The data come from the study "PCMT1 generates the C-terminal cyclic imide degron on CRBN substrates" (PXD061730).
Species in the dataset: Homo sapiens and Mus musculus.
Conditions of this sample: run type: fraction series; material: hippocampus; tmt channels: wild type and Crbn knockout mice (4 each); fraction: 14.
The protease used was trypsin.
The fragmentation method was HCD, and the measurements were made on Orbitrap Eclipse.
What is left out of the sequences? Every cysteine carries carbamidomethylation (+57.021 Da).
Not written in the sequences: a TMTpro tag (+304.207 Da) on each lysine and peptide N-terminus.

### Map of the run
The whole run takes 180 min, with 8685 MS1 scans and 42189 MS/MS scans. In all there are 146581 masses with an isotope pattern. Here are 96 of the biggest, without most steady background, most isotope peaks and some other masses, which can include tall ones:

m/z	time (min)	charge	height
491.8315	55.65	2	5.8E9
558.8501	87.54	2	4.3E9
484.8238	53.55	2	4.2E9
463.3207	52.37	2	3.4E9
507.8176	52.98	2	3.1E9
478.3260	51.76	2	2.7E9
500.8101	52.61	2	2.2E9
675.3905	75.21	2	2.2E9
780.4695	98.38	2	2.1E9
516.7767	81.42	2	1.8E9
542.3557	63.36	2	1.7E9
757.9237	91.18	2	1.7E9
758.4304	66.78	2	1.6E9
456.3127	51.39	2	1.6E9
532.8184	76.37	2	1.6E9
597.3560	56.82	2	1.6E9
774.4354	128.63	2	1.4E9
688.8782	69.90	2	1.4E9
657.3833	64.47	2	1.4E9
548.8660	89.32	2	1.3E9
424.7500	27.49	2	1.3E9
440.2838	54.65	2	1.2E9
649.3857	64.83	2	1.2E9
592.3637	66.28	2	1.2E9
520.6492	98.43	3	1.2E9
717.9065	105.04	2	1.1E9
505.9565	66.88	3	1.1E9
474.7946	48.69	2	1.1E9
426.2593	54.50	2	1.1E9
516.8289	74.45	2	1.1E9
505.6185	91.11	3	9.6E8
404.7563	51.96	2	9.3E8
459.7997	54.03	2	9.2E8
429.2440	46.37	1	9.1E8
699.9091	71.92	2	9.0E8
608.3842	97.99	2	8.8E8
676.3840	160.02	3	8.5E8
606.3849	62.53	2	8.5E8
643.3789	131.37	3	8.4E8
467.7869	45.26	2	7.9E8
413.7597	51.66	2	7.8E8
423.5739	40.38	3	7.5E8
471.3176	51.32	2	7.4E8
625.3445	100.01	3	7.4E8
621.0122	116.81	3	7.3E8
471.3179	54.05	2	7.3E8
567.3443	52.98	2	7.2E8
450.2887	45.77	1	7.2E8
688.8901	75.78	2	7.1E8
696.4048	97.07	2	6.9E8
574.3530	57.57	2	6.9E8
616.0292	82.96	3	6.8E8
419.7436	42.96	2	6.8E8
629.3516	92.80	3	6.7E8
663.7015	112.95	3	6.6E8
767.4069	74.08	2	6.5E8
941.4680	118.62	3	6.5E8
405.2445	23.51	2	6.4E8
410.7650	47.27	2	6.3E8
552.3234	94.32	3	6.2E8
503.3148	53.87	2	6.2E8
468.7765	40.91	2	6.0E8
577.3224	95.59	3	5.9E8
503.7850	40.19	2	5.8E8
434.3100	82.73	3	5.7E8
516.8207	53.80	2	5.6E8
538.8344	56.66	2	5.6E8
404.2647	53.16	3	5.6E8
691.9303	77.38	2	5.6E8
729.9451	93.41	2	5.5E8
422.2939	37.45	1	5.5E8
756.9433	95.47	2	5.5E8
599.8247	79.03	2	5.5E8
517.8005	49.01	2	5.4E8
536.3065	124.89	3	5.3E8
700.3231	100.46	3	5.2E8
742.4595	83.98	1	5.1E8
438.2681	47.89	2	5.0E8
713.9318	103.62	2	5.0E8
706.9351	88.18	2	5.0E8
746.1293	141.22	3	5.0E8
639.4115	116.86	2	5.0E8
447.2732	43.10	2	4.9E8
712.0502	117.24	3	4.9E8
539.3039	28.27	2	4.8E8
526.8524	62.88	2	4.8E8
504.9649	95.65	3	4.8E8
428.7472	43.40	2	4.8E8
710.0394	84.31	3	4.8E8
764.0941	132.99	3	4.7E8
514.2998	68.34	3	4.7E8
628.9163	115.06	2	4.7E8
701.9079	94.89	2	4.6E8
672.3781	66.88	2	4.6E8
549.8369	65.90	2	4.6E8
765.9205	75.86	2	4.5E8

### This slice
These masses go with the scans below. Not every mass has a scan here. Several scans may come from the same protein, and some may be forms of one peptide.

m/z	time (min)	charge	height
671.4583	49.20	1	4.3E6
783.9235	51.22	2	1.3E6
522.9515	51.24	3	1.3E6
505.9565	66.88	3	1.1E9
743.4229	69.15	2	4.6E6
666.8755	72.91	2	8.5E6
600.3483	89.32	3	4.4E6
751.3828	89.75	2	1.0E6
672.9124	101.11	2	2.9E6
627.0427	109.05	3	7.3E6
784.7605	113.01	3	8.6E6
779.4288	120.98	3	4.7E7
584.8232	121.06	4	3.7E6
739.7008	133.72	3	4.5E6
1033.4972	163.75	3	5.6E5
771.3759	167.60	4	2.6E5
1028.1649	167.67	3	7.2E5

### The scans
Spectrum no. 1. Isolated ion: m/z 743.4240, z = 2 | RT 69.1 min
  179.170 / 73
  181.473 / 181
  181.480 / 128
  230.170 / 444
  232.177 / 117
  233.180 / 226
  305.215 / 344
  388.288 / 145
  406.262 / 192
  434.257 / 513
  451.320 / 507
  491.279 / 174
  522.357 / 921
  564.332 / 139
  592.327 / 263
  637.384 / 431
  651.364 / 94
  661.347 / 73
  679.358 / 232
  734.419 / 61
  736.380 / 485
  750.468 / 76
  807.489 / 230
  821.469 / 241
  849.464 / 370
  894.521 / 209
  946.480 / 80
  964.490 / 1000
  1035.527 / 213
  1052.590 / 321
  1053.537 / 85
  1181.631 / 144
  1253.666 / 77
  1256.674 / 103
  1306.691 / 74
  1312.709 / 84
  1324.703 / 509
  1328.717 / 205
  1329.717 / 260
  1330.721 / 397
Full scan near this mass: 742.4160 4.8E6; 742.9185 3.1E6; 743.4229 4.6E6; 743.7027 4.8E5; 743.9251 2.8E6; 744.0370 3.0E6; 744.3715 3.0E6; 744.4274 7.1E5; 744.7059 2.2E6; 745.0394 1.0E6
Possible peptides:
  EGTSGIDAK | secure
Source protein: V-type proton ATPase subunit B, brain isoform (Atp6v1b2, P62814)
Labelled peaks: 305.215 whole tag | 406.262 a1 | 434.257 b1 | 451.320 y1 | 491.279 b2 | 522.357 y2 | 564.332 a3 | 592.327 b3 | 637.384 y3 | 651.364 a4 | 661.347 b4-H2O | 679.358 b4 | 734.419 p-H2O²⁺ | 736.380 b5 | 750.468 y4 | 807.489 y5 | 821.469 a6 | 849.464 b6 | 894.521 y6 | 946.480 b7-H2O | 964.490 b7 | 1035.527 b8 | 1052.590 y8

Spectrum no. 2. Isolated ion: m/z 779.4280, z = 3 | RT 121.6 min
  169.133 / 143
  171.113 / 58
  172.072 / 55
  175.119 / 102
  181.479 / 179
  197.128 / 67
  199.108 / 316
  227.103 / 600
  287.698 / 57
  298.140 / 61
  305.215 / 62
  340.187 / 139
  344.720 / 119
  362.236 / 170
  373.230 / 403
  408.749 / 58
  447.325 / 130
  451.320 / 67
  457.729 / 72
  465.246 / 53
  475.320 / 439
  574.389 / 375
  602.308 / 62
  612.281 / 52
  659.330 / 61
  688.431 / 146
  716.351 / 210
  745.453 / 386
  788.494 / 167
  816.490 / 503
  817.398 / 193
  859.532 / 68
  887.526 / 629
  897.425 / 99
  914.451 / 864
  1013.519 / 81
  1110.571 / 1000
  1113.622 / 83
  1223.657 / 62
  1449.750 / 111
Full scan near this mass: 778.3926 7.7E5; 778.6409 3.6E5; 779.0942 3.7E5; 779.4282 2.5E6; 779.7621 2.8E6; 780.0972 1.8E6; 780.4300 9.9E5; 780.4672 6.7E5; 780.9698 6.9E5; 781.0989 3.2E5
Possible peptides:
  GIVNGAAPELPVPTGGPMAGAR | secure
Source protein: V-type proton ATPase subunit B, brain isoform (Atp6v1b2, P62814)
Labelled peaks: 169.133 int(PV-CO) | 171.113 int(PT-CO) | 172.072 int(NG) | 175.119 y1 | 197.128 int(PV) | 199.108 int(PT) | 227.103 int(PE) | 298.140 int(APE) | 305.215 whole tag | 340.187 int(PEL) | 362.236 b1 | 447.325 a2 | 457.729 y10²⁺ | 475.320 b2 | 574.389 b3 | 602.308 y6 | 659.330 y7 | 688.431 b4 | 716.351 y8 | 745.453 b5 | 788.494 a6 | 816.490 b6 | 817.398 y9 | 859.532 a7 | 887.526 b7 | 897.425 y10-NH3 | 914.451 y10 | 1013.519 y11 | 1110.571 y12 | 1113.622 b9 | 1223.657 y13 | 1449.750 y15

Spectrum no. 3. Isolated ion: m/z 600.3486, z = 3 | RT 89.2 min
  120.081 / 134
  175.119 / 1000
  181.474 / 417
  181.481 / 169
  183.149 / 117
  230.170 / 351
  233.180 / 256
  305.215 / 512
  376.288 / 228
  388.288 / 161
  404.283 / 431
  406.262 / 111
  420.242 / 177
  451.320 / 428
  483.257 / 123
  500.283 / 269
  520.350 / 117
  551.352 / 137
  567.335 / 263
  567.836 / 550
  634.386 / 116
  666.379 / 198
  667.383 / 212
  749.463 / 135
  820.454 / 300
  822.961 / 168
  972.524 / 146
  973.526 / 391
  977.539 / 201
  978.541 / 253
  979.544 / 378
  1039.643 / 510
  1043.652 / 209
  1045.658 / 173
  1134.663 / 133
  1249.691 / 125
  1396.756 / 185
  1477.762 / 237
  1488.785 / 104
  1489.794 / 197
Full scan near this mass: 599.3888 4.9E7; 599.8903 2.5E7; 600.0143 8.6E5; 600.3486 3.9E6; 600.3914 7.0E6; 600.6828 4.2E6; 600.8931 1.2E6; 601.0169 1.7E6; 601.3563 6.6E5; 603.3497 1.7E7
Possible peptides:
  VFN[Deamidated]GSGKPIDR | secure
Source protein: V-type proton ATPase subunit B, brain isoform (Atp6v1b2, P62814)
Labelled peaks: 120.081 Imm-F | 175.119 y1 | 305.215 whole tag | 376.288 a1 | 404.283 b1 | 483.257 y4-NH3 | 500.283 y4 | 551.352 b2 | 567.335 y8²⁺ | 634.386 int(GSGK) | 666.379 b3

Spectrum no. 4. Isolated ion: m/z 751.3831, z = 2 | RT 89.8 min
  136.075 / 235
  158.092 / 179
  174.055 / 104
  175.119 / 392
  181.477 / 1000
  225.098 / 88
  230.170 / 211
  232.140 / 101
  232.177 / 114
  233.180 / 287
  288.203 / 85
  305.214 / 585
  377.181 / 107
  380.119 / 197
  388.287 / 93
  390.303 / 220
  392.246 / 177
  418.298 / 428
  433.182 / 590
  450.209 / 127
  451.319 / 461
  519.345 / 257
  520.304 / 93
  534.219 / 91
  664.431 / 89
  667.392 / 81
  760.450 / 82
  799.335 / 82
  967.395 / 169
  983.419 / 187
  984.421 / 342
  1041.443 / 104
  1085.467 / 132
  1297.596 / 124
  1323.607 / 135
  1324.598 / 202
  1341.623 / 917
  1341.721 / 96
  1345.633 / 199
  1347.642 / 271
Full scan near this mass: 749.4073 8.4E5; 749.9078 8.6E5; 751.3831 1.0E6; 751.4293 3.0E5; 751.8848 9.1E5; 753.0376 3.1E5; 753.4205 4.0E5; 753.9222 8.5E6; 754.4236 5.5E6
Possible peptides:
  LTPSGYEW[Dioxidation]GR | probable
Source protein: Pre-mRNA-processing-splicing factor 8 (Prpf8, Q99PV0)
Labelled peaks: 136.075 Imm-Y | 158.092 y1-NH3 | 175.119 y1 | 232.140 y2 | 305.214 whole tag | 390.303 a1 | 418.298 b1 | 433.182 y3-NH3 | 450.209 y3 | 519.345 b2 | 534.219 y9-NH3²⁺ | 760.450 b5 | 799.335 y6 | 983.419 y8

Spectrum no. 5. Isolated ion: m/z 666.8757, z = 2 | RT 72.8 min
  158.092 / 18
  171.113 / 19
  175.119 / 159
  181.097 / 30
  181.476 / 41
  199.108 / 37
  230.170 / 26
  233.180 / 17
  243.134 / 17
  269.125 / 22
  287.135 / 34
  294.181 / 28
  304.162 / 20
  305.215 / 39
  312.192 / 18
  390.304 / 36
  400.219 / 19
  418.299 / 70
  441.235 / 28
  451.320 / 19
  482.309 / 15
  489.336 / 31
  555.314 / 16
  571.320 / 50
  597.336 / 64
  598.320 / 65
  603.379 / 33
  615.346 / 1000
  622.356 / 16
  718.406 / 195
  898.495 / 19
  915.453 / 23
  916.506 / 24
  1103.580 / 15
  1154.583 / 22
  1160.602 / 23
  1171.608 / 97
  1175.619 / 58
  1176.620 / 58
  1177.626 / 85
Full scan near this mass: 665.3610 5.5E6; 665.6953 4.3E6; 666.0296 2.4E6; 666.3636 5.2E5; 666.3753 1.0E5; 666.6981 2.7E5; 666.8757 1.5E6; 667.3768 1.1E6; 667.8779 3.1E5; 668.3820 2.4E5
Possible peptides:
  LANDPTIER | secure
Source protein: V-type proton ATPase subunit B, brain isoform (Atp6v1b2, P62814) (or a close relative)
Labelled peaks: 158.092 y1-NH3 | 171.113 int(PT-CO) | 175.119 y1 | 181.097 int(PT-H2O) | 199.108 int(PT) | 243.134 int(IE) | 287.135 y2-NH3 | 294.181 int(PTI-H2O) | 304.162 y2 | 305.215 whole tag | 312.192 int(PTI) | 390.304 a1 | 400.219 y3-NH3 | 418.299 b1 | 441.235 int(PTIE) | 489.336 b2 | 597.336 y5-H2O | 598.320 y5-NH3 | 603.379 b3 | 615.346 y5 | 718.406 b4 | 898.495 b6-H2O | 915.453 y8 | 916.506 b6

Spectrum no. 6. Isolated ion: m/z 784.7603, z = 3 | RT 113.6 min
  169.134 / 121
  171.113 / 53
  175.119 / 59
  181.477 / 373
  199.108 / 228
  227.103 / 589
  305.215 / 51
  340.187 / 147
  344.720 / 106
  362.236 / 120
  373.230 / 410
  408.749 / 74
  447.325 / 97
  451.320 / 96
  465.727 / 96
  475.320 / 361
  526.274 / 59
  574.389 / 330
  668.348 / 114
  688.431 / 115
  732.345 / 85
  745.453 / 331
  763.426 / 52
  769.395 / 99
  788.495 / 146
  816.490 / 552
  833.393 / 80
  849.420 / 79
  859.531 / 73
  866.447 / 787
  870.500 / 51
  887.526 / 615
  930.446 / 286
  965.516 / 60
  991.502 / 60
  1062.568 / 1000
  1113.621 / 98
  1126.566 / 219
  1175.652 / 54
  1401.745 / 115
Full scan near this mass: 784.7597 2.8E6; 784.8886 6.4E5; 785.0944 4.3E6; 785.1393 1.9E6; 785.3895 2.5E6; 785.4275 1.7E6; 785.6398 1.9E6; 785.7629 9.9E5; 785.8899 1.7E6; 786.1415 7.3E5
Compared with scan 2, this peptide measures about 16.00 Da heavier. Recurring here: scan 2's b2, b3, b4, b5, b6, b7, b9 and y1. Moved by the same mass, divided by the ion's charge: that scan's y8 to 732.345, y9 to 833.393, y10 to 930.446, y10²⁺ to 465.727, y12 to 1126.566.
Possible peptides:
  GIVNGAAPELPVPTGGPM[Oxidation]AGAR | secure
Source protein: V-type proton ATPase subunit B, brain isoform (Atp6v1b2, P62814)
Labelled peaks: 171.113 int(PT-CO) | 175.119 y1 | 199.108 int(PT) | 227.103 int(PE) | 305.215 whole tag | 340.187 int(PEL) | 362.236 b1 | 447.325 a2 | 465.727 y10²⁺ | 475.320 b2 | 574.389 b3 | 668.348 y8-CH4SO | 688.431 b4 | 732.345 y8 | 745.453 b5 | 763.426 p-CH4SO³⁺ | 769.395 y9-CH4SO | 788.495 a6 | 816.490 b6 | 833.393 y9 | 859.531 a7 | 866.447 y10-CH4SO | 870.500 b7-NH3 | 887.526 b7 | 930.446 y10 | 965.516 y11-CH4SO | 1062.568 y12-CH4SO | 1113.621 b9 | 1126.566 y12 | 1175.652 y13-CH4SO | 1401.745 y15-CH4SO

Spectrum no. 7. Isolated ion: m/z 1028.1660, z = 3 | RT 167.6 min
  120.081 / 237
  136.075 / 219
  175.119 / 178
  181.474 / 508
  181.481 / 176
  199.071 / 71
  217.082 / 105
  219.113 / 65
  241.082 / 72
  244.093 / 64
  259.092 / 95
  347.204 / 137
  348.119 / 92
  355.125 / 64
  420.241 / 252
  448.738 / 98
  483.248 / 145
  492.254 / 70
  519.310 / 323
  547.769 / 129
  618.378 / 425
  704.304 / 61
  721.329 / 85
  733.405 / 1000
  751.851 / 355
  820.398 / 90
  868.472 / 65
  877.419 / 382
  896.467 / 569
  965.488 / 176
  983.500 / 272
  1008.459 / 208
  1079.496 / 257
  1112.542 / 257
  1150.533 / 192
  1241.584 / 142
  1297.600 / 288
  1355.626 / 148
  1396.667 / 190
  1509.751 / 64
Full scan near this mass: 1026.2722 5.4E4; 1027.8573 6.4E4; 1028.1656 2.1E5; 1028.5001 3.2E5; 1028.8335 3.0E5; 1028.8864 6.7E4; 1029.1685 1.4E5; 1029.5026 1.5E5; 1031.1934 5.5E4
Possible peptides:
  DVVDYSEENFAIVFAAMGVNMETAR | secure
Source protein: V-type proton ATPase subunit B, brain isoform (Atp6v1b2, P62814)
Labelled peaks: 120.081 Imm-F | 136.075 Imm-Y | 175.119 y1 | 199.071 int(SE-H2O) | 217.082 int(SE) | 219.113 int(FA) | 241.082 int(EE-H2O) | 244.093 int(EN) | 259.092 int(EE) | 347.204 y3 | 420.241 b1 | 519.310 b2 | 618.378 b3 | 704.304 y6-NH3 | 721.329 y6 | 733.405 b4 | 820.398 y7 | 868.472 a5 | 877.419 y8 | 896.467 b5 | 965.488 b6-H2O | 983.500 b6 | 1008.459 y9 | 1079.496 y10 | 1112.542 b7 | 1150.533 y11 | 1241.584 b8 | 1297.600 y12 | 1355.626 b9 | 1396.667 y13 | 1509.751 y14

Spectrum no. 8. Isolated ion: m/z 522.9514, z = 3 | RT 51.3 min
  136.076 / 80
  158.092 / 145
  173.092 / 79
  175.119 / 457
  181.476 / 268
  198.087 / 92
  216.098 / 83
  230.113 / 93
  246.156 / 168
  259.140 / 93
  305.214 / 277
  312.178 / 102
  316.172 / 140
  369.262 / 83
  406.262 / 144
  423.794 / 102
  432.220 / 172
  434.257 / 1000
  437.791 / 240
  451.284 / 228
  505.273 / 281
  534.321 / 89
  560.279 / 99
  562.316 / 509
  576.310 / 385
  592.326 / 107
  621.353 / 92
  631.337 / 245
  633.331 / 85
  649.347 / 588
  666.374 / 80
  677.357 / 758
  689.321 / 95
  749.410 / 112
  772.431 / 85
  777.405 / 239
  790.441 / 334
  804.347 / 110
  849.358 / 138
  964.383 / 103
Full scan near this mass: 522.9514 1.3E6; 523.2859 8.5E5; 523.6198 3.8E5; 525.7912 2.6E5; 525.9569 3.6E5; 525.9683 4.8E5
Possible peptides:
  EQSQLTATQTR | secure
Source protein: Pre-mRNA-processing-splicing factor 8 (Prpf8, Q99PV0)
Labelled peaks: 158.092 y1-NH3 | 173.092 int(TA) | 175.119 y1 | 198.087 int(QS-H2O) | 216.098 int(QS) | 230.113 int(TQ) | 259.140 y2-NH3 | 305.214 whole tag | 406.262 a1 | 434.257 b1 | 505.273 y4 | 534.321 a2 | 562.316 b2 | 576.310 y5 | 621.353 a3 | 631.337 b3-H2O | 649.347 b3 | 677.357 y6 | 749.410 a4 | 772.431 y7-H2O | 777.405 b4 | 790.441 y7

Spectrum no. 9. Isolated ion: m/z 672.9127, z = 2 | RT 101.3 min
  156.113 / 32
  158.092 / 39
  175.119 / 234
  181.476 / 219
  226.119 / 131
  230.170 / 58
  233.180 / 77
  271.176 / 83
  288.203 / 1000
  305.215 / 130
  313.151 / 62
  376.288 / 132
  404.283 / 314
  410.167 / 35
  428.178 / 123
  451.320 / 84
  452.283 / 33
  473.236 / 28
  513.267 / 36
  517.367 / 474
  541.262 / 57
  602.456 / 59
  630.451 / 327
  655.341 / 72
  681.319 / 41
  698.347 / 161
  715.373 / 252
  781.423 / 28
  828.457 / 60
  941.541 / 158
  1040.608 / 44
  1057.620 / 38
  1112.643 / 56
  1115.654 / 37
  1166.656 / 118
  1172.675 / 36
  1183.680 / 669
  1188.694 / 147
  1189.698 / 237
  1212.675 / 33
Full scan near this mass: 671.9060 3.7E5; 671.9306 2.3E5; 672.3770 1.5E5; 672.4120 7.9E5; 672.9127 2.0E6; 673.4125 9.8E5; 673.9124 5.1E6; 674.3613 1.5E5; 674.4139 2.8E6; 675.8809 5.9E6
Possible peptides:
  VLIPQSDLR | secure
Source protein: Pre-mRNA-processing-splicing factor 8 (Prpf8, Q99PV0)
Labelled peaks: 158.092 y1-NH3 | 175.119 y1 | 226.119 int(PQ) | 271.176 y2-NH3 | 288.203 y2 | 305.215 whole tag | 313.151 int(PQS) | 376.288 a1 | 404.283 b1 | 428.178 int(PQSD) | 473.236 y4-NH3 | 517.367 b2 | 541.262 int(PQSDL) | 602.456 a3 | 630.451 b3 | 698.347 y6-NH3 | 715.373 y6 | 828.457 y7 | 941.541 y8 | 1057.620 b7

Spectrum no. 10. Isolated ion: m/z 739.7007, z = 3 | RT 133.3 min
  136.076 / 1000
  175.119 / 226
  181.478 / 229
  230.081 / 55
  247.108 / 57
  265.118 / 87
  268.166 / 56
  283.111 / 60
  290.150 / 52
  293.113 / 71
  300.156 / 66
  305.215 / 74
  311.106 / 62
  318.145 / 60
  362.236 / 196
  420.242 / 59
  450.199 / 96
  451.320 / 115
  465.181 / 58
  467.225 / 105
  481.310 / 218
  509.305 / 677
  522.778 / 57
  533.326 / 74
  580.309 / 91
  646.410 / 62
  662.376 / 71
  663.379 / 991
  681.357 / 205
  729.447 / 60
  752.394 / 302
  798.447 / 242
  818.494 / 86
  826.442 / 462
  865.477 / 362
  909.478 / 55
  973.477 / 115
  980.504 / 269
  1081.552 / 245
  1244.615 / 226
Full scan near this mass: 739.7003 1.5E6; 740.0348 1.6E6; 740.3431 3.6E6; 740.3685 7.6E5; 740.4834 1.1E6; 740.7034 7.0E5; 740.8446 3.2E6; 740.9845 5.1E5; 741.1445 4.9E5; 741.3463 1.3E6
Possible peptides:
  GFPGYM[Oxidation]YTDLATIYER | secure
Source protein: V-type proton ATPase subunit B, brain isoform (Atp6v1b2, P62814) (or a close relative)
Labelled peaks: 136.076 Imm-Y | 175.119 y1 | 247.108 int(YT-H2O) | 265.118 int(YT) | 283.111 int(YM[Oxidation]-CO) | 293.113 int(YE) | 300.156 int(DLA) | 305.215 whole tag | 311.106 int(YM[Oxidation]) | 318.145 int(PGY) | 362.236 b1 | 450.199 y3-NH3 | 465.181 int(PGYM[Oxidation]) | 467.225 y3 | 481.310 a2 | 509.305 b2 | 580.309 y4 | 663.379 b4 | 681.357 y5 | 752.394 y6 | 798.447 a5 | 826.442 b5 | 865.477 y7 | 909.478 b6-CH4SO | 973.477 b6 | 980.504 y8 | 1081.552 y9 | 1244.615 y10

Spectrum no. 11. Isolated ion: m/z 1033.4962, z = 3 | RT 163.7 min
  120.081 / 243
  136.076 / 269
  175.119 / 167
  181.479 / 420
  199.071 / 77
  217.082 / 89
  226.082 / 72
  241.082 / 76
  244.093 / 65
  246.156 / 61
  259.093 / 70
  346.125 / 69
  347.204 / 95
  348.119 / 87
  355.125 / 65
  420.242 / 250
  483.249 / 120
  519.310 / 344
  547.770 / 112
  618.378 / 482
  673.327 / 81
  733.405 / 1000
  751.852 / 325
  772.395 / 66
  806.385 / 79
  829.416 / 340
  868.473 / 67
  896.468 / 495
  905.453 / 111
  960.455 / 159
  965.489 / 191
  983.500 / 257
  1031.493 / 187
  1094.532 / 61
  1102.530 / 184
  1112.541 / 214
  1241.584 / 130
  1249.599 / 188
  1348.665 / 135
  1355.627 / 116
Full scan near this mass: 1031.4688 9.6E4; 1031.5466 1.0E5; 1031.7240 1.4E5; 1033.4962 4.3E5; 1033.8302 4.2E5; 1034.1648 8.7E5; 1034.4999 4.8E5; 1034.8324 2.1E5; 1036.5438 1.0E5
Compared with scan 7, the neutral mass is about 15.99 Da heavier. The peaks in common include that scan's b4, b5, b6, b7, b8, b9, y1 and y3.
Possible peptides:
  DVVDYSEENFAIVFAAM[Oxidation]GVNMETAR | favoured
  DVVDYSEENFAIVFAAMGVNM[Oxidation]ETAR | outside chance
Source protein: V-type proton ATPase subunit B, brain isoform (Atp6v1b2, P62814)
Labelled peaks (top candidate): 120.081 Imm-F | 136.076 Imm-Y | 175.119 y1 | 199.071 int(SE-H2O) | 217.082 int(SE) | 226.082 int(EN-H2O) | 241.082 int(EE-H2O) | 244.093 int(EN) | 246.156 y2 | 259.093 int(EE) | 346.125 int(SEE) | 347.204 y3 | 420.242 b1 | 519.310 b2 | 618.378 b3 | 733.405 b4 | 868.473 a5 | 896.468 b5 | 960.455 y9-CH4SO | 965.489 b6-H2O | 983.500 b6 | 1031.493 y10-CH4SO | 1094.532 b7-H2O | 1102.530 y11-CH4SO | 1112.541 b7 | 1241.584 b8 | 1249.599 y12-CH4SO | 1348.665 y13-CH4SO | 1355.627 b9

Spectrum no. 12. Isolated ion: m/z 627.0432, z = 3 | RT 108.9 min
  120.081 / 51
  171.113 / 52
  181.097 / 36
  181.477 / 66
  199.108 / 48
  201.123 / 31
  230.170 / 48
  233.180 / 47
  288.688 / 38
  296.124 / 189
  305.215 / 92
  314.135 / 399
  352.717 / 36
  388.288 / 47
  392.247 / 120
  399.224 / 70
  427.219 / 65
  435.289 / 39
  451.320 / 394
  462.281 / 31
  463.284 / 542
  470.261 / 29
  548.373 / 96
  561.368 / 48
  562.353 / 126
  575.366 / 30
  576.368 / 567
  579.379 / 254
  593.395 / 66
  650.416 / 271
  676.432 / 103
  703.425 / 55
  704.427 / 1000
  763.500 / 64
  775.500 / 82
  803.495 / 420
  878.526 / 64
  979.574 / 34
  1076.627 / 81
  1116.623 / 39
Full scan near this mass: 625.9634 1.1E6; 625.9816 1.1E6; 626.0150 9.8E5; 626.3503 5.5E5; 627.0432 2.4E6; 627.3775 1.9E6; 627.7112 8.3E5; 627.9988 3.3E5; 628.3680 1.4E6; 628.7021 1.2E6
Possible peptides:
  SAIQVPTDLAQK | secure
Source protein: Ras-related protein Rab-33B (Rab33b, O35963)
Labelled peaks: 171.113 int(PT-CO) | 181.097 int(PT-H2O) | 199.108 int(PT) | 296.124 int(PTD-H2O) | 305.215 whole tag | 314.135 int(PTD) | 392.247 b1 | 427.219 int(PTDL) | 435.289 a2 | 451.320 y1 | 463.284 b2 | 548.373 a3 | 561.368 y2-H2O | 562.353 y2-NH3 | 576.368 b3 | 579.379 y2 | 650.416 y3 | 676.432 a4 | 704.427 b4 | 763.500 y4 | 775.500 a5 | 803.495 b5 | 878.526 y5 | 979.574 y6 | 1076.627 y7 | 1116.623 b8

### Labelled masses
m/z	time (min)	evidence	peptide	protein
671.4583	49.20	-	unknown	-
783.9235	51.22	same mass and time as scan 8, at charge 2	EQSQLTATQTR	Prpf8
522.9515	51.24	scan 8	EQSQLTATQTR	Prpf8
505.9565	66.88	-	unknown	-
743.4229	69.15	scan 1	EGTSGIDAK	Atp6v1b2
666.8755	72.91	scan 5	LANDPTIER	Atp6v1b2 (or a close relative)
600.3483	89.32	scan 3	VFN[Deamidated]GSGKPIDR	Atp6v1b2
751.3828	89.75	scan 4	LTPSGYEW[Dioxidation]GR	Prpf8
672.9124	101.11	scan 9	VLIPQSDLR	Prpf8
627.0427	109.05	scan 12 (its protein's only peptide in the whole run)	SAIQVPTDLAQK	Rab33b (rests on one peptide)
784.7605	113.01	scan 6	GIVNGAAPELPVPTGGPM[Oxidation]AGAR	Atp6v1b2
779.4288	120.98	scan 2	GIVNGAAPELPVPTGGPMAGAR	Atp6v1b2
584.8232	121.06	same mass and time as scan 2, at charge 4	GIVNGAAPELPVPTGGPMAGAR	Atp6v1b2
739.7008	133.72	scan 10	GFPGYM[Oxidation]YTDLATIYER	Atp6v1b2 (or a close relative)
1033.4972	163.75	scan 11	DVVDYSEENFAIVFAAM[Oxidation]GVNMETAR (site uncertain)	Atp6v1b2
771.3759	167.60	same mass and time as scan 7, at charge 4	DVVDYSEENFAIVFAAMGVNMETAR	Atp6v1b2
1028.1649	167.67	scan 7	DVVDYSEENFAIVFAAMGVNMETAR	Atp6v1b2

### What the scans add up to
- Scans 1, 2, 3, 5, 6, 7, 10 and 11: 6 peptides of V-type proton ATPase subunit B, brain isoform (Atp6v1b2, P62814). These scans cover residues 8-29, 100-108, 131-141, 218-242, 263-271 and 322-337 of its 511 residues. 2 of the peptides could also come from a close relative.
- Scans 4, 8 and 9: 3 peptides of Pre-mRNA-processing-splicing factor 8 (Prpf8, Q99PV0). These scans cover residues 1333-1341, 2035-2045 and 2230-2239 of its 2335 residues.